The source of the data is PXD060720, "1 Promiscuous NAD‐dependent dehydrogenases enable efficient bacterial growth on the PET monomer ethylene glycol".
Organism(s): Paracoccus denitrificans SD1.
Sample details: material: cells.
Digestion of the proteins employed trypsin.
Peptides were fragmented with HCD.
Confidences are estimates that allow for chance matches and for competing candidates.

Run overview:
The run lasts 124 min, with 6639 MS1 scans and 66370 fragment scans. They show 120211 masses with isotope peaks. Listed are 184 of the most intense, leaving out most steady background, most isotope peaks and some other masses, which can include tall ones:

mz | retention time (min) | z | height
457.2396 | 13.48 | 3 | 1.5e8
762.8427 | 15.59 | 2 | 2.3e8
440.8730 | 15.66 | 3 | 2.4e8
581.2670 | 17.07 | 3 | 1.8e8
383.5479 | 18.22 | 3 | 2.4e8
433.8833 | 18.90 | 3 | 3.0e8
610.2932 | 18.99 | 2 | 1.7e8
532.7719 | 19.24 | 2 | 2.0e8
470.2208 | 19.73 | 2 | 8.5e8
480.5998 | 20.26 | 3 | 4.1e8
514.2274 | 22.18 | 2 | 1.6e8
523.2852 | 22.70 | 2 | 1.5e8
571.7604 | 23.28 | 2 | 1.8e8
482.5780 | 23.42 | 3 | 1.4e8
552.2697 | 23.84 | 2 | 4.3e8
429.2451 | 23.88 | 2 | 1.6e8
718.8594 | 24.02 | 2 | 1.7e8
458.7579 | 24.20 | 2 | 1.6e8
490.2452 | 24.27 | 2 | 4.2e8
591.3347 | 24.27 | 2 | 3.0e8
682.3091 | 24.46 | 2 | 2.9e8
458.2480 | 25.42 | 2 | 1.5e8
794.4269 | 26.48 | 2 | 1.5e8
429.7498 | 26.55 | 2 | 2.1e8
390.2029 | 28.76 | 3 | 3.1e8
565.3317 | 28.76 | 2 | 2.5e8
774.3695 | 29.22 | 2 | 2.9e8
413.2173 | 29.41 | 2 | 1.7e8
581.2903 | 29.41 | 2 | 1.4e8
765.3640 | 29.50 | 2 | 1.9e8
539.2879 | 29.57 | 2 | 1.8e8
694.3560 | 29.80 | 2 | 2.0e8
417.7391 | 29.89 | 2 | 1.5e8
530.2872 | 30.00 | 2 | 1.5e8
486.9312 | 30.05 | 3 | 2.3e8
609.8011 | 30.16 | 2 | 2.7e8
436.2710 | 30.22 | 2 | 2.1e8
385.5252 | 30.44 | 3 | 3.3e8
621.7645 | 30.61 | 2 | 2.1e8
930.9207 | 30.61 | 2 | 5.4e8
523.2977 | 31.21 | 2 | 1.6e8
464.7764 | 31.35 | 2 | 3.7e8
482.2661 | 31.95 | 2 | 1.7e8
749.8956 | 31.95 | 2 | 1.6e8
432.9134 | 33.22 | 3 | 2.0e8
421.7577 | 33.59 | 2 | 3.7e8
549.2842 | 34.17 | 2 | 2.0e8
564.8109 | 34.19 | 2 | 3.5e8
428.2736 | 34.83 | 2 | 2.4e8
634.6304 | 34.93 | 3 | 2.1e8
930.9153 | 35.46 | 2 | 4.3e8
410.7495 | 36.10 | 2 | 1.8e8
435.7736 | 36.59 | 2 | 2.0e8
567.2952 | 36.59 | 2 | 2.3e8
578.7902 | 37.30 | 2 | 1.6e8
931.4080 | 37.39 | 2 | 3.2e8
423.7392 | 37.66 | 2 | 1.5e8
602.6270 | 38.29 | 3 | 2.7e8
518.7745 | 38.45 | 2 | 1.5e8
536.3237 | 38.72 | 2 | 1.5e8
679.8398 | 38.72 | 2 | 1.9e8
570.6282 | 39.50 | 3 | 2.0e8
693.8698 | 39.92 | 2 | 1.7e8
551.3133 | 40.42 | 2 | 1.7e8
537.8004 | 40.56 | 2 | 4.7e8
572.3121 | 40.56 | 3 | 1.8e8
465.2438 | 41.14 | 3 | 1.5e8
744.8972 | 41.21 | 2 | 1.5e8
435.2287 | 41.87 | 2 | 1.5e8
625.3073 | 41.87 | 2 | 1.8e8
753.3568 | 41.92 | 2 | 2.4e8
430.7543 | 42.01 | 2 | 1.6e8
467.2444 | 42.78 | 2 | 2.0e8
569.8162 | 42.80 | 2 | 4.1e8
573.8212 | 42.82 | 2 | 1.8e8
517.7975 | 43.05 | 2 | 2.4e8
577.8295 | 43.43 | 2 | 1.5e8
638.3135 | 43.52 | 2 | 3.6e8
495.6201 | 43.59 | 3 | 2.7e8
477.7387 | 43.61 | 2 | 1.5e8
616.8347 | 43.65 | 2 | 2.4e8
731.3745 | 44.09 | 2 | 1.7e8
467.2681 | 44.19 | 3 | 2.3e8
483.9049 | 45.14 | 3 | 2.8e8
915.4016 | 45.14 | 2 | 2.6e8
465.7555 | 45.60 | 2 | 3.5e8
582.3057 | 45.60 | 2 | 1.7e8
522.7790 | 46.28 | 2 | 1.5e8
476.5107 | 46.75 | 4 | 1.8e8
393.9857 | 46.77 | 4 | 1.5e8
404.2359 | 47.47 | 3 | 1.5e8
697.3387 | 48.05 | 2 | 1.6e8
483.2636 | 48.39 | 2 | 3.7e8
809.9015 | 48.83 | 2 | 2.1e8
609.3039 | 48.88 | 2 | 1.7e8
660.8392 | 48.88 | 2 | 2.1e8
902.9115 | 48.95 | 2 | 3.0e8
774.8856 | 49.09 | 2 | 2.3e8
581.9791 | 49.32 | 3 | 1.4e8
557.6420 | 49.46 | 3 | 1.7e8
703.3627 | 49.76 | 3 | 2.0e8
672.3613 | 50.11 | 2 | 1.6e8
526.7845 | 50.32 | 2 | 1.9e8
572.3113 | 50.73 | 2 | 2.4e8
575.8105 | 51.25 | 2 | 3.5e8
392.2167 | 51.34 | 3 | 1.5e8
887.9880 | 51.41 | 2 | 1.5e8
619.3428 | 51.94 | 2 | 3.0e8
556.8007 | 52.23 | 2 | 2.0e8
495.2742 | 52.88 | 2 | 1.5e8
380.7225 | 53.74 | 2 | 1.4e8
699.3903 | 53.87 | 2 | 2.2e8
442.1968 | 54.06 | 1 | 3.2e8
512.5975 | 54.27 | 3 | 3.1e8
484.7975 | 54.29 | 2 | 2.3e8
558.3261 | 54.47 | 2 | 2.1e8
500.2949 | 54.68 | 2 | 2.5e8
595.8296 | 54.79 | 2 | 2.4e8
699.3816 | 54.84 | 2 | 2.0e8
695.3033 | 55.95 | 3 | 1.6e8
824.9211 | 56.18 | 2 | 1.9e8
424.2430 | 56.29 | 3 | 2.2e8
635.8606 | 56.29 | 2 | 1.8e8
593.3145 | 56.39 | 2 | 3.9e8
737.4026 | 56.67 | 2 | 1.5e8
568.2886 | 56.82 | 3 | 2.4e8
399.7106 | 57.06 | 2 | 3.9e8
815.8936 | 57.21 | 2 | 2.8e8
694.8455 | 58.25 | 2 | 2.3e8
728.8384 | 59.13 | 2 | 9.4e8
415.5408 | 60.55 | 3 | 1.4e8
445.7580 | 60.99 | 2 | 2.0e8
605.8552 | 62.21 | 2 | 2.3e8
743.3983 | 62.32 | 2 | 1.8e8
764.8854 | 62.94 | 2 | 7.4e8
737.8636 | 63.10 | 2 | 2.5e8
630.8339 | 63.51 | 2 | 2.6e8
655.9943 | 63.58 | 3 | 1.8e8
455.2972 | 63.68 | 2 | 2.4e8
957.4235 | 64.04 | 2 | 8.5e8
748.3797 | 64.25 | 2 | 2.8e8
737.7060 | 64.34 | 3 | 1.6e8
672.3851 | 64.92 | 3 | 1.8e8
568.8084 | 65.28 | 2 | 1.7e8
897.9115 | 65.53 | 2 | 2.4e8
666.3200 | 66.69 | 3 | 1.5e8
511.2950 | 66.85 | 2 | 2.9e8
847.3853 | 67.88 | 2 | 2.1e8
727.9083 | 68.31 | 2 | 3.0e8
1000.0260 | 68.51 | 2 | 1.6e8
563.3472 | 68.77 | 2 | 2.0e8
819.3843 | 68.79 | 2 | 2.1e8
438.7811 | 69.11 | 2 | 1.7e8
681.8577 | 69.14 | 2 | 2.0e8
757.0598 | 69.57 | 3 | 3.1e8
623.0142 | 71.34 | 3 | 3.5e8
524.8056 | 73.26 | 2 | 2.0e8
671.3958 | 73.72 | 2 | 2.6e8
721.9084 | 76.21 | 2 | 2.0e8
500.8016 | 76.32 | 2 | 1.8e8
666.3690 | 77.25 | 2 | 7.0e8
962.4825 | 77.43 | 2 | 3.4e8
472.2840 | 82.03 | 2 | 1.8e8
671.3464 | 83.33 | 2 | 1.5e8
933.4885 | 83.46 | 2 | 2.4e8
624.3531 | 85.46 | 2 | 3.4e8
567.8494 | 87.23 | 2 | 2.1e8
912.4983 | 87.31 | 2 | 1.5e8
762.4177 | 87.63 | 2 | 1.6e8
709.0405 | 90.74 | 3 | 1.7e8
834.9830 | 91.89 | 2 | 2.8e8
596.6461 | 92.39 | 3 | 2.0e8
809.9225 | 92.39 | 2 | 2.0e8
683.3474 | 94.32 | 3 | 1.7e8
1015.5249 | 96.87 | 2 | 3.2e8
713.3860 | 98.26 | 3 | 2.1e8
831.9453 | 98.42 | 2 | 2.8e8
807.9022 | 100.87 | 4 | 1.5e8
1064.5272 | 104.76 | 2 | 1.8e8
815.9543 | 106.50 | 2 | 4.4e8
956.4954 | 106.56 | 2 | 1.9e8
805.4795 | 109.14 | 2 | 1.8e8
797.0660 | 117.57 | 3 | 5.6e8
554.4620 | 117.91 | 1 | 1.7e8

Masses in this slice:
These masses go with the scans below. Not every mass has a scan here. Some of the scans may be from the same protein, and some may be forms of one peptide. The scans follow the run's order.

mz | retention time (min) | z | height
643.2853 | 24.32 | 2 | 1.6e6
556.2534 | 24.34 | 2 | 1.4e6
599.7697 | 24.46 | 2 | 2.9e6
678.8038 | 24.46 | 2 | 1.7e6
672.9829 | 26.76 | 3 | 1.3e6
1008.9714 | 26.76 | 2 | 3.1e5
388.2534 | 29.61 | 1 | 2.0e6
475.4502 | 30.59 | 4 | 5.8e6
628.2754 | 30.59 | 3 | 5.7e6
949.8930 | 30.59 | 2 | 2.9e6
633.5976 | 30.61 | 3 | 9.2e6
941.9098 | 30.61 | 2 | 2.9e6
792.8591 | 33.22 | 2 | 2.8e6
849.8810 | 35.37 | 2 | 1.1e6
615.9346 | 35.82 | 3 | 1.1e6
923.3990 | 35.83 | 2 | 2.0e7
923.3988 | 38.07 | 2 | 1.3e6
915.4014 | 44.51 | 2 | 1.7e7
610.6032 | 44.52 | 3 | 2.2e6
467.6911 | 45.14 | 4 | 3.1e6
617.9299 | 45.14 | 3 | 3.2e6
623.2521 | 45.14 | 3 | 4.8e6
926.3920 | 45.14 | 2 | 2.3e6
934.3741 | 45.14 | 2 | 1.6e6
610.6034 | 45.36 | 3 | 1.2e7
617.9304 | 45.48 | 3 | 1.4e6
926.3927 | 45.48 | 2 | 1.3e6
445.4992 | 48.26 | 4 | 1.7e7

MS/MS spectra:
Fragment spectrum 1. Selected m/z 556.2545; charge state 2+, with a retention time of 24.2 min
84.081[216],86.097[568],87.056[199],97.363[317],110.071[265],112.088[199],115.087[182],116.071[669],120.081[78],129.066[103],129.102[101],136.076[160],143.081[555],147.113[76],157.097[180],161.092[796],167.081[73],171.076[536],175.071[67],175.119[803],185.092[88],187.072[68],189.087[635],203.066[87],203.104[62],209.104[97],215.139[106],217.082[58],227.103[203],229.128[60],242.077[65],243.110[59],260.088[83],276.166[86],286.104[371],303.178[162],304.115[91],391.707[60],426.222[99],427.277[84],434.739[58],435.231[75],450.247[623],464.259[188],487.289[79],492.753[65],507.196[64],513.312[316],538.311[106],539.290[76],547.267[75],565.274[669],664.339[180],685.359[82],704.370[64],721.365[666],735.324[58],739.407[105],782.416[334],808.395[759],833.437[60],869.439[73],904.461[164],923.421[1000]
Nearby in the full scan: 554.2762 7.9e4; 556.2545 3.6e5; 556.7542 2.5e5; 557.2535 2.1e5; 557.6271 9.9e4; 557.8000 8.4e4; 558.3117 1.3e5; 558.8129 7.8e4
Match: STDSGVDFGAR
Match confidence: 99%
Annotation: 923.42 [y9], 175.12 [y1], 161.09 [a2], 808.40 [y8], 565.27 [y5], 721.37 [y7], 189.09 [b2], 450.25 [y4], 171.08 [b2-H2O], 286.10 [b3-H2O], 112.09 [immonium R-NH3], 664.34 [y6], 157.10 [int GV], 303.18 [y3], 129.07 [int GA], 129.10 [int GV-CO], 304.12 [b3], 203.07 [int DS], 260.09 [int DSG], 120.08 [immonium F], 547.27 [y5-H2O], 175.07 [int DS-CO], 242.08 [int DSG-H2O], 229.13 [y2-NH3], 217.08 [int TD]

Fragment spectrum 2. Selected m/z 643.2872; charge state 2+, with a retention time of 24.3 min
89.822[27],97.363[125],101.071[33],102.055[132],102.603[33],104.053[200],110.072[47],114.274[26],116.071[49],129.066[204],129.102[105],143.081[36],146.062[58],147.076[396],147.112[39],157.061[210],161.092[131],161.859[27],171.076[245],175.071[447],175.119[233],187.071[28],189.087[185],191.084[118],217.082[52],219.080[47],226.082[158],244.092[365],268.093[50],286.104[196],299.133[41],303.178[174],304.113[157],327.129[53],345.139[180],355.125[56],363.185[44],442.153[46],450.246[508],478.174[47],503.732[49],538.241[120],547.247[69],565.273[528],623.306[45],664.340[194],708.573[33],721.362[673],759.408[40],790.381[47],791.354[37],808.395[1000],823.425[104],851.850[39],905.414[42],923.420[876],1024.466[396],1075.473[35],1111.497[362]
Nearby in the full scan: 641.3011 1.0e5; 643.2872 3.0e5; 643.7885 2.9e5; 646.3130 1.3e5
Relative to scan 1, the neutral mass is about 174.07 Da heavier. The two peak together, so the shorter may have broken off the longer in the ion source. Recurring here: that scan's y1, y3, y4, y5, y6, y7, y8 and y9. Moved by the same mass: that scan's b3 to 478.17 (b5 here).
Match: SSSTDSGVDFGAR
Match confidence: 99%
Annotation: 808.40 [y8], 923.42 [y9], 721.36 [y7], 565.27 [y5], 450.25 [y4], 175.07 [b2], 147.08 [a2], 1024.47 [y10], 244.09 [b3-H2O], 1111.50 [y11], 171.08 [int ST-H2O], 175.12 [y1], 157.06 [b2-H2O], 129.07 [int GA], 286.10 [int STD-H2O], 664.34 [y6], 189.09 [int ST], 345.14 [b4-H2O], 303.18 [y3], 304.11 [int STD], 161.09 [int ST-CO], 547.25 [y11-H2O^2+], 217.08 [int TD], 503.73 [y10-H2O^2+], 790.38 [y8-H2O], 478.17 [b5], 905.41 [y9-H2O], 101.07 [int GA-CO]

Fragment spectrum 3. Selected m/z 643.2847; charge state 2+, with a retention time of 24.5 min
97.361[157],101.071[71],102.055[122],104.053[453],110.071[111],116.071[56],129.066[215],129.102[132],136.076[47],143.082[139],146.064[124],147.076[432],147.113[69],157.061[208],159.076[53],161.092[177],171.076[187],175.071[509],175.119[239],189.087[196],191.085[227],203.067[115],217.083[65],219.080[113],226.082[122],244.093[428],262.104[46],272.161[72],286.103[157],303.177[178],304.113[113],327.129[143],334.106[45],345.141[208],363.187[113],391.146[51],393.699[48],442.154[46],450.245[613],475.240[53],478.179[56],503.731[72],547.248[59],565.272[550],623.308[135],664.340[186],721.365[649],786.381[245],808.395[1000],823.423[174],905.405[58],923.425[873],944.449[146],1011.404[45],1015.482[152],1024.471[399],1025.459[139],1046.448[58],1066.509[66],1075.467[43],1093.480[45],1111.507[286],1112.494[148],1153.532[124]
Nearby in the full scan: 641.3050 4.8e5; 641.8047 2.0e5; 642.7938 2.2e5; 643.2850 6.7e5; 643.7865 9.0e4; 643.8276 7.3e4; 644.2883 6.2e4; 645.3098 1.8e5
Same precursor as scan 2 and at about the same time. Shared peaks include that scan's y4, y5, y6, y7, y8, y9, y10 and y11.
Match: SSSTDSGVDFGAR
Match confidence: 99%
Annotation: 808.40 [y8], 923.43 [y9], 721.37 [y7], 450.25 [y4], 565.27 [y5], 175.07 [b2], 147.08 [a2], 244.09 [b3-H2O], 1024.47 [y10], 1111.51 [y11], 175.12 [y1], 129.07 [int GA], 345.14 [b4-H2O], 157.06 [b2-H2O], 189.09 [int ST], 171.08 [int ST-H2O], 664.34 [y6], 303.18 [y3], 161.09 [int ST-CO], 286.10 [int STD-H2O], 203.07 [int DS], 304.11 [int STD], 503.73 [y10-H2O^2+], 101.07 [int GA-CO], 217.08 [int TD], 547.25 [y11-H2O^2+], 905.41 [y9-H2O], 478.18 [b5], 391.15 [int SSTD], 262.10 [b3], 1093.48 [y11-H2O]

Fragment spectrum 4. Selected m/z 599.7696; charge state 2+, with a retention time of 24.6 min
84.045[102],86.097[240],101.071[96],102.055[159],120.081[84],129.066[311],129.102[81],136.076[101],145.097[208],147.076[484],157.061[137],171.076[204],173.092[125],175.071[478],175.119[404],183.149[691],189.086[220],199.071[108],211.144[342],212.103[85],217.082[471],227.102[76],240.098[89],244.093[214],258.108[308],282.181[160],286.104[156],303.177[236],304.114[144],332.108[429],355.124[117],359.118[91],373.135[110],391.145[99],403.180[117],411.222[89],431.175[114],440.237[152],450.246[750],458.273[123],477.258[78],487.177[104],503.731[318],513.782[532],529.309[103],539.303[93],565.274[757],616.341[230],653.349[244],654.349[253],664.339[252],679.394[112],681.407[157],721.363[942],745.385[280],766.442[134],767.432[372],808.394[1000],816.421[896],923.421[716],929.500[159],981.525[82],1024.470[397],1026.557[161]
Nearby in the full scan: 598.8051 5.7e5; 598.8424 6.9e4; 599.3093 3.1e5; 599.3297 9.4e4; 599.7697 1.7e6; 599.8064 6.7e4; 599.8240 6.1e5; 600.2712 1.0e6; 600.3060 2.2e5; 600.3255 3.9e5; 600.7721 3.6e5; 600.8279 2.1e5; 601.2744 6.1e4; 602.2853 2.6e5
Compared with scan 1, this peptide measures about 87.03 Da heavier. The peaks in common include that scan's y1, y3, y4, y5, y6, y7, y8 and y9. Moved by the same mass: that scan's b3 to 391.15 (b4 here).
Match: SSTDSGVDFGAR
Match confidence: 99%
Annotation: 808.39 [y8], 721.36 [y7], 565.27 [y5], 450.25 [y4], 923.42 [y9], 147.08 [a2], 175.07 [b2], 217.08 [int TD], 175.12 [y1], 1024.47 [y10], 503.73 [y10-H2O^2+], 129.07 [int GA], 258.11 [b3-H2O], 664.34 [y6], 303.18 [y3], 189.09 [int ST], 171.08 [int ST-H2O], 286.10 [int STD-H2O], 304.11 [int STD], 157.06 [b2-H2O], 373.14 [b4-H2O], 199.07 [int TD-H2O], 391.15 [b4], 101.07 [int GA-CO], 120.08 [immonium F]

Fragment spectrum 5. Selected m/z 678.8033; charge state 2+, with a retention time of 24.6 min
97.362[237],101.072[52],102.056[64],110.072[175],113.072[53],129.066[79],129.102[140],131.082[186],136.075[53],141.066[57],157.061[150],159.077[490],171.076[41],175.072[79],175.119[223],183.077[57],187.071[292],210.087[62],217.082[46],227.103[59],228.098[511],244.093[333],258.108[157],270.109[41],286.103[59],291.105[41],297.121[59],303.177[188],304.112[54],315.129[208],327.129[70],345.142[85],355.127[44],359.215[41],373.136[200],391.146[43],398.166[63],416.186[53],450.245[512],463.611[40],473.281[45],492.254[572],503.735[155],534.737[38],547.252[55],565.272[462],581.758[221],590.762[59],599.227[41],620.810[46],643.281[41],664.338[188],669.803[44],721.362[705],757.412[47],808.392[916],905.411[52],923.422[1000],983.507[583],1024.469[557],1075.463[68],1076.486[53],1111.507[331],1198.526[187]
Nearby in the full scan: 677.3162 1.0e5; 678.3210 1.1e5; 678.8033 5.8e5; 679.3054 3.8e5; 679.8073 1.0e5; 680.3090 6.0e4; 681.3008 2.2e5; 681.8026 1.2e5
Relative to scan 2, this peptide measures about 71.03 Da heavier. Shared peaks include scan 2's y4, y5, y6, y7, y8, y9, y10 and y11.
Match: ASSSTDSGVDFGAR
Match confidence: 99%
Annotation: 923.42 [y9], 808.39 [y8], 721.36 [y7], 1024.47 [y10], 450.25 [y4], 228.10 [b3-H2O], 159.08 [b2], 565.27 [y5], 1111.51 [y11], 175.12 [y1], 315.13 [b4-H2O], 303.18 [y3], 664.34 [y6], 1198.53 [y12], 131.08 [a2], 503.74 [y10-H2O^2+], 157.06 [int SS-H2O], 129.07 [int GA], 175.07 [int SS], 286.10 [int STD-H2O], 590.76 [y12-H2O^2+], 141.07 [b2-H2O], 547.25 [y5-H2O], 304.11 [int STD], 101.07 [int GA-CO], 905.41 [y9-H2O], 217.08 [int TD], 669.80 [prec-H2O^2+], 391.15 [int SSTD], 643.28 [y13^2+]

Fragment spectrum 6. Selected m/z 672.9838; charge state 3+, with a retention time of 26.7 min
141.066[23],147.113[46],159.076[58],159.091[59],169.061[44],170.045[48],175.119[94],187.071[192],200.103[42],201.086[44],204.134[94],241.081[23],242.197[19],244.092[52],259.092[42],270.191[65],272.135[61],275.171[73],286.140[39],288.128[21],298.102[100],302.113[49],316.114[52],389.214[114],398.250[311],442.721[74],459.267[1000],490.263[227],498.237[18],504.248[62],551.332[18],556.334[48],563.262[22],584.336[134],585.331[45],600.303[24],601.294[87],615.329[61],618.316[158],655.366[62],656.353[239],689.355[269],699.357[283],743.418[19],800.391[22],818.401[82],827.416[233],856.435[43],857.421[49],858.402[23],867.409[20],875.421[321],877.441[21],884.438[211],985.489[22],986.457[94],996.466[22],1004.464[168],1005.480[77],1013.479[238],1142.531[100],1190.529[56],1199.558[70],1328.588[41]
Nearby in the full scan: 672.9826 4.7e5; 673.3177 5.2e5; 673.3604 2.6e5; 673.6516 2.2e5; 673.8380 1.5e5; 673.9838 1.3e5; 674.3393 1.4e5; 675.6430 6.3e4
Match: RLQWDQGEEGEAQTNAGK
Match confidence: 99%
Annotation: 875.42 [y9], 398.25 [b3], 699.36 [b5], 689.36 [y7], 1013.48 [b8], 827.42 [b6], 490.26 [y5], 884.44 [b7], 187.07 [int GE], 1004.46 [y10], 618.32 [y6], 584.34 [b4], 389.21 [y4], 1142.53 [b9], 298.10 [int GEE-H2O], 986.46 [y10-H2O], 204.13 [y2], 601.29 [y6-NH3], 818.40 [y8], 442.72 [b7^2+], 275.17 [y3], 270.19 [b2], 159.09 [immonium W], 159.08 [int GE-CO], 1190.53 [y12], 244.09 [int DQ], 316.11 [int GEE], 302.11 [int WD], 556.33 [a4], 147.11 [y1], 201.09 [int EA], 169.06 [int GE-H2O], 259.09 [int EE], 200.10 [int AQ], 1328.59 [b11], 241.08 [int EE-H2O], 858.40 [y9-NH3], 800.39 [y8-H2O], 985.49 [a8], 867.41 [b7-NH3], 242.20 [a2], 498.24 [b8-H2O^2+]

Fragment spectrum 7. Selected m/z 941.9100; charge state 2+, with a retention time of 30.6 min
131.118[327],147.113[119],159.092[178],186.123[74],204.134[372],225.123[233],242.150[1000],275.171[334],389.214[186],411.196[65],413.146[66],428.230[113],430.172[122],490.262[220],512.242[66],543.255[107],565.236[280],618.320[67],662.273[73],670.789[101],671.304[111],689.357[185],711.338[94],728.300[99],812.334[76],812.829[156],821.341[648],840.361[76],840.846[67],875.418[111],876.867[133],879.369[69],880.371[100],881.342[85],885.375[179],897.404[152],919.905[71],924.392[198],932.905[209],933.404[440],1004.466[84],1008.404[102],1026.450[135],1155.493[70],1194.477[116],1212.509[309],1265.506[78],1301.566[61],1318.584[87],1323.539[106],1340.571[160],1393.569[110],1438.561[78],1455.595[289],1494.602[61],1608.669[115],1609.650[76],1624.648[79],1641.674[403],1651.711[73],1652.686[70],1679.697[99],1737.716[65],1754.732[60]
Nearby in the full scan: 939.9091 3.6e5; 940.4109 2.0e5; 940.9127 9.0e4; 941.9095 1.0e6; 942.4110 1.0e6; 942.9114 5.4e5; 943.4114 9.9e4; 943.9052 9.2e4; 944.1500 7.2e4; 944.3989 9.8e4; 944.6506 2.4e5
Compared with scan 6, this peptide measures about 134.12 Da lighter. Recurring here: scan 6's y2, y3, y4, y5, y6, y7, y9 and y10. Moved by the same mass: that scan's b8 to 879.37 (b7 here), b9 to 1008.40 (b8 here), b11 to 1194.48 (b10 here).
Match: LQWDQGEEGEAQTNAGK plus a sodium ion in place of a proton (+21.982 Da), site not determined
Match confidence: 90%
Annotation: 242.15 [b2], 821.34 [y15^2+], 933.40 [prec-NH3^2+], 1641.67 [y15], 204.13 [y2], 275.17 [y3], 1212.51 [y12], 1455.60 [y14], 225.12 [b2-NH3], 490.26 [y5], 932.91 [prec-H2O^2+], 389.21 [y4], 689.36 [y7], 885.38 [y16^2+], 159.09 [immonium W], 1340.57 [y13], 812.83 [y15-NH3^2+], 876.87 [y16-NH3^2+], 430.17 [int QWD], 147.11 [y1], 1194.48 [b10], 1608.67 [b14], 428.23 [b3], 875.42 [y9], 1393.57 [b12], 543.26 [b4], 1323.54 [y13-NH3], 1008.40 [b8], 670.79 [y13^2+], 728.30 [y14^2+], 1679.70 [b15], 1004.47 [y10], 1624.65 [y15-NH3], 1438.56 [y14-NH3], 1265.51 [b11], 812.33 [y15-H2O^2+], 186.12 [y2-H2O], 662.27 [y13-NH3^2+], 1155.49 [y11], 879.37 [b7], 618.32 [y6], 1494.60 [b13]

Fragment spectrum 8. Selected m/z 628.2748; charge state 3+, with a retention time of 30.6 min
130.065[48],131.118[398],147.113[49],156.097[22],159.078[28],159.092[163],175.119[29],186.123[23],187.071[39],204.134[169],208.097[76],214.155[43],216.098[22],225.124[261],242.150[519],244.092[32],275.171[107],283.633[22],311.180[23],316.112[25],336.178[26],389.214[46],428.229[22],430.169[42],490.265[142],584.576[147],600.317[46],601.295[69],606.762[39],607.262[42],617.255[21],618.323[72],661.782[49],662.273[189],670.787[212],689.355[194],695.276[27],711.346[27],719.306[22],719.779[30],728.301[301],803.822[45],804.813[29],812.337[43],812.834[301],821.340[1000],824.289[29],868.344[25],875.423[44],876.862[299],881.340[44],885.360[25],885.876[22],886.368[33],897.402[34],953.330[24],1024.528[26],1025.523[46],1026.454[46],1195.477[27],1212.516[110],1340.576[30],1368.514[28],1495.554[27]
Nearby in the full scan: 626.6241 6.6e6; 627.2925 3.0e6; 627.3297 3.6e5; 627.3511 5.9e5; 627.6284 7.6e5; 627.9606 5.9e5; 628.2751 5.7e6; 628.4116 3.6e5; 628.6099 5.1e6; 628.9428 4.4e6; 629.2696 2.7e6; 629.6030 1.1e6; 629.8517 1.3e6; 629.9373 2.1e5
The same neutral mass as scan 7, in a different charge state and at about the same time. A modification may sit on another residue here, which would move the fragments between the two sites. Recurring here: that scan's y7, y9, y12, y13, y13^2+, y14^2+, y15^2+ and y16^2+.
Match: LQWDQGEEGEAQTNAGK, carrying a sodium ion in place of a proton (+21.982 Da) at an undetermined site
Match confidence: 90%
Annotation: 821.34 [y15^2+], 242.15 [b2], 812.83 [y15-NH3^2+], 728.30 [y14^2+], 876.86 [y16-NH3^2+], 225.12 [b2-NH3], 670.79 [y13^2+], 689.36 [y7], 662.27 [y13-NH3^2+], 204.13 [y2], 159.09 [immonium W], 490.27 [y5], 1212.52 [y12], 275.17 [y3], 618.32 [y6], 601.30 [y6-NH3], 147.11 [y1], 661.78 [y13-H2O^2+], 600.32 [y6-H2O], 1026.45 [y10], 389.21 [y4], 875.42 [y9], 214.16 [a2], 812.34 [y15-H2O^2+], 607.26 [y12^2+ isotope], 430.17 [int QWD], 187.07 [int GE], 606.76 [y12^2+], 244.09 [int DQ], 1340.58 [y13], 719.78 [y14-NH3^2+], 159.08 [int GE-CO], 1195.48 [y12-NH3], 336.18 [y7-H2O^2+], 885.36 [y16^2+], 186.12 [y2-H2O], 719.31 [y14-H2O^2+], 428.23 [b3], 216.10 [int TN]

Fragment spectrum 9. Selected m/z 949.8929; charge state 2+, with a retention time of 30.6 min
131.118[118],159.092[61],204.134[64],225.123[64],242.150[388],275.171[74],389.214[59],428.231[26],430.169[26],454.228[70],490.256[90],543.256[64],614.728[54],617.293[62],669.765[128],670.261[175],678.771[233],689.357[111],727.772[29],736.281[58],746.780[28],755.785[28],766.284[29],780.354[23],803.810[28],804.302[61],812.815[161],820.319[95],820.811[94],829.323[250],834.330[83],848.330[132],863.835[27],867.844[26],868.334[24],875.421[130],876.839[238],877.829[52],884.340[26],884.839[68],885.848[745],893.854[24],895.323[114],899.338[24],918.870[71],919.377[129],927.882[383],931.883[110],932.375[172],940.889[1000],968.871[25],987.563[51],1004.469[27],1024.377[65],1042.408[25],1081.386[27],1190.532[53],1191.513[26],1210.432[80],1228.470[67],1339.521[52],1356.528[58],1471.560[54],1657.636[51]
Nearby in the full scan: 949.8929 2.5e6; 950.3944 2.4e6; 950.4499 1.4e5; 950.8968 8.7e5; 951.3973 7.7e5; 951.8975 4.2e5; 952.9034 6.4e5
Relative to scan 7, this peptide measures about 15.97 Da heavier. The peaks in common include scan 7's b3, b4, y2, y3, y4, y7, y9 and y10. Moved by the same mass: scan 7's b7 to 895.32, b8 to 1024.38, b10 to 1210.43, y12 to 1228.47, y13 to 1356.53.
Match: LQWDQGEEGEAQTNAGK with a calcium ion in place of two protons (+37.947 Da); the site is not settled
Match confidence: 90%
Annotation: 940.89 [prec-H2O^2+], 242.15 [b2], 829.32 [y15^2+], 678.77 [y13^2+], 670.26 [y13-NH3^2+], 875.42 [y9], 669.77 [y13-H2O^2+], 895.32 [b7], 689.36 [y7], 820.32 [y15-H2O^2+], 820.81 [y15-NH3^2+], 1210.43 [b10], 275.17 [y3], 884.84 [y16-NH3^2+], 1228.47 [y12], 1024.38 [b8], 225.12 [b2-NH3], 543.26 [b4], 204.13 [y2], 159.09 [immonium W], 389.21 [y4], 736.28 [y14^2+], 1356.53 [y13], 1471.56 [y14], 1657.64 [y15], 727.77 [y14-NH3^2+], 1081.39 [b9], 1004.47 [y10], 428.23 [b3], 884.34 [y16-H2O^2+], 430.17 [int QWD]

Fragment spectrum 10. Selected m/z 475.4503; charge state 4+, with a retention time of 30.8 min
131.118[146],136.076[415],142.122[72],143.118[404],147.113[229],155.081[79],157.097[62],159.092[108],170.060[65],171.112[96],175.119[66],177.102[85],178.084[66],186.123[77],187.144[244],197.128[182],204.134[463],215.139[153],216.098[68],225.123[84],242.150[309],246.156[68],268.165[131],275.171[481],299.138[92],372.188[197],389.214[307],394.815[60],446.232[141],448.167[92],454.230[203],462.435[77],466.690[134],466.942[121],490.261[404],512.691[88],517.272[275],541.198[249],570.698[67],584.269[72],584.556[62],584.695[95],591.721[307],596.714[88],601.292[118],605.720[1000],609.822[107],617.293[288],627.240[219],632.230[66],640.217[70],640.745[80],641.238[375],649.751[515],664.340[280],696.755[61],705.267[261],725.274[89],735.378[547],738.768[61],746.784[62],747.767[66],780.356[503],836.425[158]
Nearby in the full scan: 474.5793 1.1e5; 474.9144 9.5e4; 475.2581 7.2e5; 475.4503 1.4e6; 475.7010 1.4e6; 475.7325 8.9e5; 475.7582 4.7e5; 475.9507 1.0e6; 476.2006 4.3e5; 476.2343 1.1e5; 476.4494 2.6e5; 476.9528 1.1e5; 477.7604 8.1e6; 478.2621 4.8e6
Match: LQWDQGEEGEAQTNAGK + a calcium ion in place of two protons (+37.947 Da) (site open)
Match confidence: 40%
Annotation: 275.17 [y3], 204.13 [y2], 490.26 [y5], 242.15 [b2], 389.21 [y4], 147.11 [y1], 372.19 [y4-NH3], 601.29 [y6-NH3], 159.09 [immonium W], 225.12 [b2-NH3], 186.12 [y2-H2O]

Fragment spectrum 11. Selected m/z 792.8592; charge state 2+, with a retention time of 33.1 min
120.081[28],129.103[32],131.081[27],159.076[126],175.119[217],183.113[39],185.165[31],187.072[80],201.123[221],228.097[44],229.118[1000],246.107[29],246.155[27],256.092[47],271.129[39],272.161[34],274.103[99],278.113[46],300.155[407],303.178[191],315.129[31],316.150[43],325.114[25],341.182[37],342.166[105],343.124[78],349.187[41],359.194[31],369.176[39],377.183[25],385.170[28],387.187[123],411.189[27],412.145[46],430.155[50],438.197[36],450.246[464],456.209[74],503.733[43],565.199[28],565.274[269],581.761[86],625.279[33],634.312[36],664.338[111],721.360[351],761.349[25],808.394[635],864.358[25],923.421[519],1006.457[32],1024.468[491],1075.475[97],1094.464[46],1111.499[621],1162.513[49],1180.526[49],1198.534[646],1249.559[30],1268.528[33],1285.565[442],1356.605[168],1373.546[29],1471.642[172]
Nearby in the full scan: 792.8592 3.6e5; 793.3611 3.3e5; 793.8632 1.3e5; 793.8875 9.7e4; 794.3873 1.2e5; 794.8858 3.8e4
Relative to scan 5, the neutral mass is about 228.11 Da heavier. Shared peaks include scan 5's y5, y6, y7, y8, y9, y10, y11 and y12. Moved by the same mass: that scan's b2 to 387.19 (b4 here).
Match: IDASSSTDSGVDFGAR
Match confidence: 99%
Annotation: 229.12 [b2], 1198.53 [y12], 808.39 [y8], 1111.50 [y11], 923.42 [y9], 1024.47 [y10], 450.25 [y4], 1285.57 [y13], 300.16 [b3], 721.36 [y7], 565.27 [y5], 201.12 [a2], 175.12 [y1], 303.18 [y3], 1471.64 [y15], 1356.61 [y14], 159.08 [int AS], 387.19 [b4], 664.34 [y6], 274.10 [int DAS], 187.07 [int DA], 456.21 [b5-H2O], 1180.53 [y12-H2O], 256.09 [int DAS-H2O], 228.10 [int ASS-H2O], 503.73 [y10-H2O^2+], 369.18 [b4-H2O], 272.16 [a3], 1268.53 [y13-NH3], 1006.46 [y10-H2O], 359.19 [a4], 246.11 [int ASS], 120.08 [immonium F], 131.08 [int AS-CO], 246.16 [y2], 864.36 [b9]

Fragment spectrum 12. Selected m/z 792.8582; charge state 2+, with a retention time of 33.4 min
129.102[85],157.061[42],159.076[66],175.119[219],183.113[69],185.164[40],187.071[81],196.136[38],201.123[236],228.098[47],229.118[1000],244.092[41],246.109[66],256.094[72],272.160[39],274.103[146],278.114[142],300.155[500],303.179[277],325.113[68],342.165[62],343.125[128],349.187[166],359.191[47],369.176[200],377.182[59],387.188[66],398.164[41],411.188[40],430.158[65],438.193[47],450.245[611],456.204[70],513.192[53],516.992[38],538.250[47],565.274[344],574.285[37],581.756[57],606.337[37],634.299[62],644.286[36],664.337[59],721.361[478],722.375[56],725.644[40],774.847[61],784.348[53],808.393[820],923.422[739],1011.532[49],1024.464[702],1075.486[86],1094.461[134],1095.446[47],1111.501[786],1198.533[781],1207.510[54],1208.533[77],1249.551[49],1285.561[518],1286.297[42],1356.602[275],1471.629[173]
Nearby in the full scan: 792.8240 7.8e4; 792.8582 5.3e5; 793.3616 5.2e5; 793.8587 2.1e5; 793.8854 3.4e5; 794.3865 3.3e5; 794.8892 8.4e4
The same precursor as scan 11 and at about the same time. Recurring here: scan 11's y8, y9, y10, y11, y12, y13, y14 and y15.
Match: IDASSSTDSGVDFGAR
Match confidence: 99%
Annotation: 229.12 [b2], 808.39 [y8], 1111.50 [y11], 1198.53 [y12], 923.42 [y9], 1024.46 [y10], 450.25 [y4], 1285.56 [y13], 300.16 [b3], 721.36 [y7], 565.27 [y5], 303.18 [y3], 1356.60 [y14], 201.12 [a2], 175.12 [y1], 369.18 [b4-H2O], 1471.63 [y15], 274.10 [int DAS], 187.07 [int DA], 256.09 [int DAS-H2O], 456.20 [b5-H2O], 246.11 [int ASS], 159.08 [int AS], 387.19 [b4], 664.34 [y6], 784.35 [prec-NH3^2+], 228.10 [int ASS-H2O], 359.19 [a4], 272.16 [a3], 644.29 [b7-H2O]

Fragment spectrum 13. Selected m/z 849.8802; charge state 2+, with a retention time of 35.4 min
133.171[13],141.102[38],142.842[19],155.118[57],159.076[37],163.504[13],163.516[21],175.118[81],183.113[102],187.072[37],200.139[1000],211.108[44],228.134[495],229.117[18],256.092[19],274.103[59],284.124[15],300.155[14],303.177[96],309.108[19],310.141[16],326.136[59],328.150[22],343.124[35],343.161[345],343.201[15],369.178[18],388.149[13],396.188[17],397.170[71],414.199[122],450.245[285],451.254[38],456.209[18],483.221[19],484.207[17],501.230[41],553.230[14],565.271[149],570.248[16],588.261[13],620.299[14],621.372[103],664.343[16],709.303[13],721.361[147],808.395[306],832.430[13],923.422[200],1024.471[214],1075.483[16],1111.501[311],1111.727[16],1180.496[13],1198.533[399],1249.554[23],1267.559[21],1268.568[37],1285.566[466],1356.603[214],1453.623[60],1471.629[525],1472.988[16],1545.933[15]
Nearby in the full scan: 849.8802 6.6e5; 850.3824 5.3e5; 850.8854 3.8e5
Compared with scan 11, this peptide measures about 114.04 Da heavier. Shared peaks include that scan's y8, y9, y10, y11, y12, y13, y14 and y15. Moved by the same mass: scan 11's b2 to 343.16 (b3 here), b3 to 414.20 (b4 here), b4 to 501.23 (b5 here).
Match: NIDASSSTDSGVDFGAR
Match confidence: 99%
Annotation: 200.14 [a2], 1471.63 [y15], 228.13 [b2], 1285.57 [y13], 1198.53 [y12], 343.16 [b3], 1111.50 [y11], 808.40 [y8], 450.25 [y4], 1356.60 [y14], 1024.47 [y10], 923.42 [y9], 565.27 [y5], 721.36 [y7], 414.20 [b4], 303.18 [y3], 175.12 [y1], 397.17 [b4-NH3], 326.14 [b3-NH3], 274.10 [int DAS], 211.11 [b2-NH3], 501.23 [b5], 187.07 [int DA], 159.08 [int AS], 1267.56 [y13-H2O], 483.22 [b5-H2O], 256.09 [int DAS-H2O], 229.12 [int ID], 484.21 [b5-NH3], 396.19 [b4-H2O], 664.34 [y6], 570.25 [b6-H2O], 300.16 [int IDA], 588.26 [b6]

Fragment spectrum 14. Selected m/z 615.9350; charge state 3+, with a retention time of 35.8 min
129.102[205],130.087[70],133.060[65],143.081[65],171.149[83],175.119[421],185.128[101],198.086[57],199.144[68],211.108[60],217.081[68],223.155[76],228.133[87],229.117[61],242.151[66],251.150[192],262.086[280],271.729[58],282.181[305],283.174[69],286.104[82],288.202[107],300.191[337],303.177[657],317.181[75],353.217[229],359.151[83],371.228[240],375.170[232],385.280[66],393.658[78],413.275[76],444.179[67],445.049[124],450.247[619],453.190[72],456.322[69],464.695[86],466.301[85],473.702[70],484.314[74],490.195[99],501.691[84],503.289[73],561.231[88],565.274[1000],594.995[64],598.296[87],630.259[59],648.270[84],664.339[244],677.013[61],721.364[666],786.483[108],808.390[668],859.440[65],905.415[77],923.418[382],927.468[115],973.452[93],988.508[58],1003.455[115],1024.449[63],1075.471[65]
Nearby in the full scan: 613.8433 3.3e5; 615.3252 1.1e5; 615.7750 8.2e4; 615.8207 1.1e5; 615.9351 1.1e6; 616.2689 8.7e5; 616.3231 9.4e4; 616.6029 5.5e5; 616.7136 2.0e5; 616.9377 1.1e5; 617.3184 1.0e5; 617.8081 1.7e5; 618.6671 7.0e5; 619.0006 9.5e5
Against scan 13, this peptide measures about 147.04 Da heavier. Recurring here: that scan's y1, y3, y4, y5, y6, y7, y8 and y9. Moved by the same mass: scan 13's b2 to 375.17 (b3 here), b3 to 490.20 (b4 here), b4 to 561.23 (b5 here), b5 to 648.27 (b6 here).
Match: M(+15.99)NIDASSSTDSGVDFGAR
Match confidence: 99%
Annotation: 565.27 [y5], 808.39 [y8], 721.36 [y7], 303.18 [y3], 450.25 [y4], 175.12 [y1], 923.42 [y9], 262.09 [b2], 664.34 [y6], 375.17 [b3], 490.20 [b4], 561.23 [b5], 228.13 [int NI], 648.27 [b6], 905.42 [y9-H2O], 217.08 [int TD], 229.12 [int ID], 630.26 [b6-H2O], 198.09 [b2-CH4SO]

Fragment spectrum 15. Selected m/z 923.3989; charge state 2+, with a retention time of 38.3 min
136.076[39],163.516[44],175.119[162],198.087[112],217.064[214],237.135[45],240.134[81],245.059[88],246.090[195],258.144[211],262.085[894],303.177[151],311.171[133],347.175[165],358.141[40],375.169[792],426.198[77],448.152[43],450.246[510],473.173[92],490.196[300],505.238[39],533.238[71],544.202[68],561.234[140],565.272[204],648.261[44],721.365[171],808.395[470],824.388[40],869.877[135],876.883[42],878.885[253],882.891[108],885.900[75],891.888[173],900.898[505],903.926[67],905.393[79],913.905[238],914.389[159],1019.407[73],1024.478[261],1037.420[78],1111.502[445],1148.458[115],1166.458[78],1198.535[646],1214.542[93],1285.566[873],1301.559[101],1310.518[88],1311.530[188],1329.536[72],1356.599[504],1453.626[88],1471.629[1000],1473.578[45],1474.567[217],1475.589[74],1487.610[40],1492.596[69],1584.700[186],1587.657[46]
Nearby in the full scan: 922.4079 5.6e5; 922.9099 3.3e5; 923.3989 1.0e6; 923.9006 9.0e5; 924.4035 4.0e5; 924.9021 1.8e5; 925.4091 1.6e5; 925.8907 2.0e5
Same neutral mass as scan 14, in a different charge state, but 2 min later. Recurring here: that scan's b5, b6, y1, y3, y4, y5, y7 and y8.
Match: M(+15.99)NIDASSSTDSGVDFGAR
Match confidence: 99%
Annotation: 1471.63 [y15], 262.09 [b2], 1285.57 [y13], 375.17 [b3], 1198.54 [y12], 450.25 [y4], 1356.60 [y14], 808.40 [y8], 1111.50 [y11], 490.20 [b4], 1024.48 [y10], 565.27 [y5], 1584.70 [y16], 721.37 [y7], 347.18 [a3], 175.12 [y1], 914.39 [prec-H2O^2+], 303.18 [y3], 561.23 [b5], 311.17 [b3-CH4SO], 198.09 [b2-CH4SO], 473.17 [b4-NH3], 245.06 [b2-NH3], 1453.63 [y15-H2O], 426.20 [b4-CH4SO], 533.24 [a5], 544.20 [b5-NH3], 648.26 [b6], 358.14 [b3-NH3]

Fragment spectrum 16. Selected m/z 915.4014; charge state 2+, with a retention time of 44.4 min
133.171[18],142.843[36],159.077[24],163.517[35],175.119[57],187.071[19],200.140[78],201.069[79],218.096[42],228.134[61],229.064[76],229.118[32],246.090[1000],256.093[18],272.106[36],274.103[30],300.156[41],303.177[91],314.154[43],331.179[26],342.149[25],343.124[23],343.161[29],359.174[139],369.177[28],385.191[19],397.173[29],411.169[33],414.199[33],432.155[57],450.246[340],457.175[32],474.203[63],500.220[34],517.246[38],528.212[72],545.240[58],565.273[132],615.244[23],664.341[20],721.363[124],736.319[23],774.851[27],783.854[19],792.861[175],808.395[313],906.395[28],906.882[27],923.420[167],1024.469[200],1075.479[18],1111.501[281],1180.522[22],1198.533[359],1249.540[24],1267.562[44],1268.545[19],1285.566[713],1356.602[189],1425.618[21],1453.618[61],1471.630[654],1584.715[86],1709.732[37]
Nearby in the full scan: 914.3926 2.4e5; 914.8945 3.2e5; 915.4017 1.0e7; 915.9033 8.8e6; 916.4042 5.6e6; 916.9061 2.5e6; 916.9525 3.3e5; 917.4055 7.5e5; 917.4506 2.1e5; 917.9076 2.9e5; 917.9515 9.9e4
Relative to scan 14, the neutral mass is about 15.99 Da lighter. Recurring here: that scan's y1, y3, y4, y5, y6, y7, y8 and y9. Moved by the same mass: that scan's b2 to 246.09, b3 to 359.17, b4 to 474.20, b5 to 545.24.
Match: MNIDASSSTDSGVDFGAR
Match confidence: 99%
Annotation: 246.09 [b2], 1285.57 [y13], 1471.63 [y15], 1198.53 [y12], 450.25 [y4], 808.40 [y8], 1111.50 [y11], 1024.47 [y10], 1356.60 [y14], 792.86 [y16^2+], 923.42 [y9], 359.17 [b3], 565.27 [y5], 721.36 [y7], 303.18 [y3], 1584.72 [y16], 200.14 [int NI-CO], 229.06 [b2-NH3], 528.21 [b5-NH3], 474.20 [b4], 228.13 [int NI], 1453.62 [y15-H2O], 545.24 [b5], 175.12 [y1], 1267.56 [y13-H2O], 218.10 [a2], 300.16 [int IDA], 517.25 [a5], 414.20 [int NIDA], 229.12 [int ID], 457.18 [b4-NH3], 274.10 [int DAS], 343.16 [int NID], 906.40 [prec-H2O^2+], 906.88 [prec-NH3^2+], 331.18 [a3], 342.15 [b3-NH3], 159.08 [int AS], 736.32 [y15^2+], 615.24 [b6-NH3], 1180.52 [y12-H2O], 664.34 [y6], 1268.55 [y13-NH3], 783.85 [y16-H2O^2+], 187.07 [int DA], 256.09 [int DAS-H2O]

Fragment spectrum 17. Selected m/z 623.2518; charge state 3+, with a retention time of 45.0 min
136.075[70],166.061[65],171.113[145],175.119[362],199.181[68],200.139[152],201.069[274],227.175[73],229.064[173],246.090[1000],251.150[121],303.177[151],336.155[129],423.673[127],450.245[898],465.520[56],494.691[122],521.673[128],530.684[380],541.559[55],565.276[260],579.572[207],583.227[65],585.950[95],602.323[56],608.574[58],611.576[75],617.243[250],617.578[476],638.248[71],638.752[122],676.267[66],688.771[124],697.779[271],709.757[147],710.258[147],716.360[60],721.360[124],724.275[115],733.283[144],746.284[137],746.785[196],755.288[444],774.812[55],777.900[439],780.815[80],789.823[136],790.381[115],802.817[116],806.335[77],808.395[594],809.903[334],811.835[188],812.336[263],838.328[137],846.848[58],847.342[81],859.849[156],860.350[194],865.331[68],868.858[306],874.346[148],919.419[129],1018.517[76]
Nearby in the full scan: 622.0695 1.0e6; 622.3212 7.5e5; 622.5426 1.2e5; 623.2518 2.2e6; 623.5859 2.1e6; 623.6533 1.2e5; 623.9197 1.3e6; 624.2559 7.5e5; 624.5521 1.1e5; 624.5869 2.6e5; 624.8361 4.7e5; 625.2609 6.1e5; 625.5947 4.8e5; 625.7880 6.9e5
Relative to scan 16, the neutral mass is about 37.95 Da heavier. Shared peaks include that scan's b2, y1, y3, y4, y5, y7 and y8. Shifted by that mass, divided by the ion's charge: that scan's y15^2+ to 755.29, y16^2+ to 811.84.
Match: MNIDASSSTDSGVDFGAR plus a calcium ion in place of two protons (+37.947 Da), site not determined
Match confidence: 90%
Annotation: 246.09 [b2], 450.25 [y4], 808.40 [y8], 617.58 [prec-NH3^3+], 755.29 [y15^2+], 175.12 [y1], 868.86 [y17^2+], 697.78 [y14^2+], 812.34 [y16^2+ isotope], 565.28 [y5], 617.24 [prec-H2O^3+], 579.57 [y17^3+], 746.79 [y15-NH3^2+], 860.35 [y17-NH3^2+], 811.84 [y16^2+], 229.06 [b2-NH3], 859.85 [y17-H2O^2+], 303.18 [y3], 746.28 [y15-H2O^2+], 721.36 [y7], 688.77 [y14-H2O^2+], 790.38 [y8-H2O], 806.34 [b8], 541.56 [y16^3+]

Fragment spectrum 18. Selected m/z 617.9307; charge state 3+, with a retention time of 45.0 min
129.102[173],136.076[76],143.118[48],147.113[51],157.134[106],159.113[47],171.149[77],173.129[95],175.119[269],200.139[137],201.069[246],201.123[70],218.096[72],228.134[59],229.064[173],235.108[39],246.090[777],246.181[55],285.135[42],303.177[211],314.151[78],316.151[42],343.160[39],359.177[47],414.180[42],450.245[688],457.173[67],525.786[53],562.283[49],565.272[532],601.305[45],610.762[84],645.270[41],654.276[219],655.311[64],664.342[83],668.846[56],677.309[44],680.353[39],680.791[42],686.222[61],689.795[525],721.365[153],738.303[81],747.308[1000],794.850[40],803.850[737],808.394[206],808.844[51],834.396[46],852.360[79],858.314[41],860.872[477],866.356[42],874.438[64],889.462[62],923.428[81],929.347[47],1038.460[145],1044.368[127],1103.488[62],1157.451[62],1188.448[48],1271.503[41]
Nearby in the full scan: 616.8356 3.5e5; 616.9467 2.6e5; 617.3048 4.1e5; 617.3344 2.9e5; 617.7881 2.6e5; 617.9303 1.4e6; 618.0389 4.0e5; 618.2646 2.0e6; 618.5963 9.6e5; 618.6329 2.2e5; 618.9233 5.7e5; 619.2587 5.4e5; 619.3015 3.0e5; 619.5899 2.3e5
Match: not identified

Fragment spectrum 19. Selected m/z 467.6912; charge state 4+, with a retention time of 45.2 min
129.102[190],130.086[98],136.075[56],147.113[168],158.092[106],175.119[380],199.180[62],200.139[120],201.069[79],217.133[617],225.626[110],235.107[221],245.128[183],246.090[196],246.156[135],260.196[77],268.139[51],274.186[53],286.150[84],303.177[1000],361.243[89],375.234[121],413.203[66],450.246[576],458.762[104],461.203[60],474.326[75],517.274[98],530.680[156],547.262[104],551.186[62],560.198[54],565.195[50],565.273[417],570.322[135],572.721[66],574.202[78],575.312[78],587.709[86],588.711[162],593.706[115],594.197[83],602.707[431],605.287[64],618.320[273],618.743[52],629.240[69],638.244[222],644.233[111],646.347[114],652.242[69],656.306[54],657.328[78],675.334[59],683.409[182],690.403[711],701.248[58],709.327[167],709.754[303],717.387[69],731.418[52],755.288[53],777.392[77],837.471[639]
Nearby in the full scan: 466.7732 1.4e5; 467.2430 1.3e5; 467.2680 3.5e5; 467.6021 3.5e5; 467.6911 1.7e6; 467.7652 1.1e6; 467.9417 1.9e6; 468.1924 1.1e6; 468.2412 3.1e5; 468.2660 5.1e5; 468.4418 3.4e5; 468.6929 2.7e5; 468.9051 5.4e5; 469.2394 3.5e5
Match: MNIDASSSTDSGVDFGAR with a calcium ion in place of two protons (+37.947 Da); the site is not settled
Match confidence: 40%
Annotation: 303.18 [y3], 450.25 [y4], 565.27 [y5], 175.12 [y1], 246.09 [b2], 246.16 [y2], 225.63 [y4^2+], 158.09 [y1-NH3], 547.26 [y5-H2O], 286.15 [y3-NH3], 755.29 [y15^2+], 618.74 [y12^2+]

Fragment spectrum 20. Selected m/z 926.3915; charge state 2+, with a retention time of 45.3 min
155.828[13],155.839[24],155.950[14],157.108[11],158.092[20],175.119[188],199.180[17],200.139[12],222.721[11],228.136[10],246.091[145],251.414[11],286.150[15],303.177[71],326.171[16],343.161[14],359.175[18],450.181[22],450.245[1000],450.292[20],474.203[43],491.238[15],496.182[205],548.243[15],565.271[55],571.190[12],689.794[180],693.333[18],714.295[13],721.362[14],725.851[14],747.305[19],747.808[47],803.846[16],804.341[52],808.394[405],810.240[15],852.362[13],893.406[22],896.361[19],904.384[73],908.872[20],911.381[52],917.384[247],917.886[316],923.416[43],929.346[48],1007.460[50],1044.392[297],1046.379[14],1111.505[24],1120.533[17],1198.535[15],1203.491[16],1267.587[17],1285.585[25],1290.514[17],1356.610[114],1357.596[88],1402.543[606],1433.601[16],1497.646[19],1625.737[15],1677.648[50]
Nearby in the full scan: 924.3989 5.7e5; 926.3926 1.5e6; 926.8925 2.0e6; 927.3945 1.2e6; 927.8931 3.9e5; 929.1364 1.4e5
Relative to scan 16, the neutral mass is about 21.98 Da heavier. Shared peaks include scan 16's y4, y5, y7, y8, y9, y11, y12 and y14. Shifted by that mass, divided by the ion's charge: scan 16's b4 to 496.18, y15^2+ to 747.31, y16^2+ to 803.85.
Match: MNIDASSSTDSGVDFGAR, carrying a sodium ion in place of a proton (+21.982 Da) at an undetermined site
Match confidence: 90%
Annotation: 450.25 [y4], 1402.54 [b14], 808.39 [y8], 917.89 [prec-NH3^2+], 1044.39 [b10], 917.38 [prec-H2O^2+], 496.18 [b4], 175.12 [y1], 246.09 [b2], 1356.61 [y14], 303.18 [y3], 565.27 [y5], 1677.65 [b17], 923.42 [y9], 1111.51 [y11], 158.09 [y1-NH3], 747.31 [y15^2+], 359.18 [b3], 803.85 [y16^2+], 548.24 [y5-NH3], 286.15 [y3-NH3], 1198.54 [y12], 721.36 [y7], 852.36 [y17-NH3^2+], 200.14 [int NI-CO], 157.11 [y1-H2O], 228.14 [int NI]

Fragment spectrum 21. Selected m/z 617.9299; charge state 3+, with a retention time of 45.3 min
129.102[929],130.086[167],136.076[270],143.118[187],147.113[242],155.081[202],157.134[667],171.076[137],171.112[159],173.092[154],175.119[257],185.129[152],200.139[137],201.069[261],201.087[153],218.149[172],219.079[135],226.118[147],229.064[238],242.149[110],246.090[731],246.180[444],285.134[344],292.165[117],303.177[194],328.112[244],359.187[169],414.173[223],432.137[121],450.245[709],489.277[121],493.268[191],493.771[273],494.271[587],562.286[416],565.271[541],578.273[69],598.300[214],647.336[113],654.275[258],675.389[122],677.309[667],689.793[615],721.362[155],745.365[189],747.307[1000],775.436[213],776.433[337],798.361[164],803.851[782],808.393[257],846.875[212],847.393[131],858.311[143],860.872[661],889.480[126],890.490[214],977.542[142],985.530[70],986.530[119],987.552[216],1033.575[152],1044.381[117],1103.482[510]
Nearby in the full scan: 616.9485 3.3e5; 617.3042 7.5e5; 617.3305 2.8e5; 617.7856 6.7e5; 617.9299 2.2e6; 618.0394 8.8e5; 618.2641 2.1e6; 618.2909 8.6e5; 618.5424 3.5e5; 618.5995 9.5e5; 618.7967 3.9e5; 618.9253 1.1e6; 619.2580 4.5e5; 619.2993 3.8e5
Same neutral mass as scan 20, in a different charge state and at about the same time. A modification may sit on another residue here, which would move the fragments between the two sites. Recurring here: scan 20's y1, y3, y4, y5, y7, y8, y15^2+ and y16^2+.
Match: MNIDASSSTDSGVDFGAR + a sodium ion in place of a proton (+21.982 Da) (site open)
Match confidence: 90%
Annotation: 747.31 [y15^2+], 803.85 [y16^2+], 246.09 [b2], 450.25 [y4], 860.87 [y17^2+], 689.79 [y14^2+], 565.27 [y5], 654.28 [y13^2+], 175.12 [y1], 808.39 [y8], 229.06 [b2-NH3], 303.18 [y3], 721.36 [y7], 1044.38 [b10]

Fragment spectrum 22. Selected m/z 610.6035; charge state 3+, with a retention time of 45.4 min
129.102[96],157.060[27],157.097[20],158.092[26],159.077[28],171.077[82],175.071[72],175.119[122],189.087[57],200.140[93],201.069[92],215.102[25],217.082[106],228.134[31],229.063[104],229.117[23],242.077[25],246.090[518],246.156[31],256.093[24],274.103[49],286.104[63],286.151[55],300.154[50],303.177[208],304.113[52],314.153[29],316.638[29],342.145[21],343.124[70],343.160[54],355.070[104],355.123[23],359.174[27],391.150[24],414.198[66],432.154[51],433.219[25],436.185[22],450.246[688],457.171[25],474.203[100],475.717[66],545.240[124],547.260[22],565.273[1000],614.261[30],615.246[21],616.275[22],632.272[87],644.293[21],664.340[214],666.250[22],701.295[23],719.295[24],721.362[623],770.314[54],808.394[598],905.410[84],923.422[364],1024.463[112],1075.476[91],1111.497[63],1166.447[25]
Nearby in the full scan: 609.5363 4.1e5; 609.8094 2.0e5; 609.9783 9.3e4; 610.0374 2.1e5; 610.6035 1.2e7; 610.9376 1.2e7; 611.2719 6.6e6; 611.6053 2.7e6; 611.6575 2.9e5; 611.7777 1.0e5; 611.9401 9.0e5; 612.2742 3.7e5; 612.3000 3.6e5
Same neutral mass as scan 16, at another charge. Shared peaks include that scan's y4, y5, y6, y7, y8, y9, y10 and y11.
Match: MNIDASSSTDSGVDFGAR
Match confidence: 99%
Annotation: 565.27 [y5], 450.25 [y4], 721.36 [y7], 808.39 [y8], 246.09 [b2], 923.42 [y9], 664.34 [y6], 303.18 [y3], 545.24 [b5], 175.12 [y1], 1024.46 [y10], 217.08 [int TD], 229.06 [b2-NH3], 474.20 [b4], 129.10 [int GV-CO], 200.14 [int NI-CO], 632.27 [b6], 905.41 [y9-H2O], 171.08 [int ST-H2O], 175.07 [int SS], 414.20 [int NIDA], 1111.50 [y11], 286.10 [int STD-H2O], 189.09 [int ST], 286.15 [y3-NH3], 343.16 [int NID], 304.11 [int STD], 300.15 [int IDA], 274.10 [int DAS], 228.13 [int NI], 246.16 [y2], 614.26 [b6-H2O], 159.08 [int AS], 157.06 [int SS-H2O], 359.17 [b3], 158.09 [y1-NH3], 215.10 [int VD], 457.17 [b4-NH3], 433.22 [y4-NH3], 719.30 [b7], 256.09 [int DAS-H2O], 701.30 [b7-H2O], 229.12 [int ID], 547.26 [y5-H2O], 615.25 [b6-NH3], 342.15 [b3-NH3], 157.10 [int GV]

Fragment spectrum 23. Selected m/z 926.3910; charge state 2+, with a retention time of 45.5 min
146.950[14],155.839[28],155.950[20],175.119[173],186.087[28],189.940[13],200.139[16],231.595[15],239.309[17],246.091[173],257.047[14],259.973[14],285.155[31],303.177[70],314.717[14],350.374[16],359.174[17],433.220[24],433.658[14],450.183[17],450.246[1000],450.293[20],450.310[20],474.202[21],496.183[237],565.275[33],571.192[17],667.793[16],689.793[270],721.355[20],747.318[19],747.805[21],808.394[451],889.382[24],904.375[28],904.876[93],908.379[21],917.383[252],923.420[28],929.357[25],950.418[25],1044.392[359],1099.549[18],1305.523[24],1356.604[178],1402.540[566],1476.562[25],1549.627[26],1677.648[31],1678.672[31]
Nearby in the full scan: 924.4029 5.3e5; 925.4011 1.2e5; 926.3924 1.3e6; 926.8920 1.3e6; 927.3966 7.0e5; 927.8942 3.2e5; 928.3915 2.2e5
Same neutral mass as scan 21, in a different charge state and at about the same time. A modification may sit on another residue here, which would move the fragments between the two sites. Shared peaks include that scan's b2, b10, y1, y3, y4, y5, y7 and y8.
Match: MNIDASSSTDSGVDFGAR + a sodium ion in place of a proton (+21.982 Da) (site open)
Match confidence: 90%
Annotation: 450.25 [y4], 1402.54 [b14], 808.39 [y8], 1044.39 [b10], 917.38 [prec-H2O^2+], 496.18 [b4], 1356.60 [y14], 246.09 [b2], 175.12 [y1], 303.18 [y3], 565.28 [y5], 923.42 [y9], 929.36 [b9], 433.22 [y4-NH3], 721.36 [y7], 359.17 [b3]

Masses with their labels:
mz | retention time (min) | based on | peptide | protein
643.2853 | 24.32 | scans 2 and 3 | SSSTDSGVDFGAR | Outer membrane porin (A1B5Q3)
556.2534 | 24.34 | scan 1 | STDSGVDFGAR | Outer membrane porin (A1B5Q3)
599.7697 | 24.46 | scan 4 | SSTDSGVDFGAR | Outer membrane porin (A1B5Q3)
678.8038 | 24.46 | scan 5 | ASSSTDSGVDFGAR | Outer membrane porin (A1B5Q3)
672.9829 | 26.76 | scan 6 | RLQWDQGEEGEAQTNAGK | Outer membrane porin (A1B5Q3)
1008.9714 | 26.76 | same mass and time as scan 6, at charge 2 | RLQWDQGEEGEAQTNAGK | Outer membrane porin (A1B5Q3)
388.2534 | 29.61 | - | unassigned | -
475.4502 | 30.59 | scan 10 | LQWDQGEEGEAQTNAGK with a calcium ion in place of two protons (+37.947 Da); the site is not settled (only a guess) | Outer membrane porin (A1B5Q3), if the peptide is right
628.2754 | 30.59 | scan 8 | LQWDQGEEGEAQTNAGK plus a sodium ion in place of a proton (+21.982 Da), site not determined | Outer membrane porin (A1B5Q3)
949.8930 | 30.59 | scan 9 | LQWDQGEEGEAQTNAGK + a calcium ion in place of two protons (+37.947 Da) (site open) | Outer membrane porin (A1B5Q3)
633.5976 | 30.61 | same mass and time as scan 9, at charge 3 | LQWDQGEEGEAQTNAGK, carrying a calcium ion in place of two protons (+37.947 Da) at an undetermined site | Outer membrane porin (A1B5Q3)
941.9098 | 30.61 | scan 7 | LQWDQGEEGEAQTNAGK with a sodium ion in place of a proton (+21.982 Da) (unlocalised) | Outer membrane porin (A1B5Q3)
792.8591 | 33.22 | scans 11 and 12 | IDASSSTDSGVDFGAR | Outer membrane porin (A1B5Q3)
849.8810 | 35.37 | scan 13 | NIDASSSTDSGVDFGAR | Outer membrane porin (A1B5Q3)
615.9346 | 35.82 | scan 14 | M(+15.99)NIDASSSTDSGVDFGAR | Outer membrane porin (A1B5Q3)
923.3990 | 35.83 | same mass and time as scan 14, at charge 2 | M(+15.99)NIDASSSTDSGVDFGAR | Outer membrane porin (A1B5Q3)
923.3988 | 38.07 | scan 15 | M(+15.99)NIDASSSTDSGVDFGAR | Outer membrane porin (A1B5Q3)
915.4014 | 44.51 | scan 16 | MNIDASSSTDSGVDFGAR | Outer membrane porin (A1B5Q3)
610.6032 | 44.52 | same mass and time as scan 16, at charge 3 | MNIDASSSTDSGVDFGAR | Outer membrane porin (A1B5Q3)
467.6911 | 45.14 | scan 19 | MNIDASSSTDSGVDFGAR, carrying a calcium ion in place of two protons (+37.947 Da) at an undetermined site (only a guess) | Outer membrane porin (A1B5Q3), if the peptide is right
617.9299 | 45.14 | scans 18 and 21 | MNIDASSSTDSGVDFGAR, carrying a sodium ion in place of a proton (+21.982 Da) at an undetermined site | Outer membrane porin (A1B5Q3)
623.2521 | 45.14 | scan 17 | MNIDASSSTDSGVDFGAR and a calcium ion in place of two protons (+37.947 Da), position not fixed by the fragments | Outer membrane porin (A1B5Q3)
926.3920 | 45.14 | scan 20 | MNIDASSSTDSGVDFGAR with a sodium ion in place of a proton (+21.982 Da); the site is not settled | Outer membrane porin (A1B5Q3)
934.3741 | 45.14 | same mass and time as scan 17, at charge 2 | MNIDASSSTDSGVDFGAR, carrying a calcium ion in place of two protons (+37.947 Da) at an undetermined site | Outer membrane porin (A1B5Q3)
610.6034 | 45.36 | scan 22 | MNIDASSSTDSGVDFGAR | Outer membrane porin (A1B5Q3)
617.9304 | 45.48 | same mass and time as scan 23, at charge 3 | MNIDASSSTDSGVDFGAR + a sodium ion in place of a proton (+21.982 Da) (site open) | Outer membrane porin (A1B5Q3)
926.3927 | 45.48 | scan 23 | MNIDASSSTDSGVDFGAR and a sodium ion in place of a proton (+21.982 Da), position not fixed by the fragments | Outer membrane porin (A1B5Q3)
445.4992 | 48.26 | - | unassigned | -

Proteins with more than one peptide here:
- Scans 1, 2, 3, 4, 5, 6, 7, 8, 9, 11, 12, 13, 14, 15, 16, 17, 20, 21, 22 and 23: 9 peptides of Outer membrane porin (Pden_2763, A1B5Q3). These scans cover residues 98-115 and 129-146 of its 373 residues. Scans 10 and 19 may belong here too.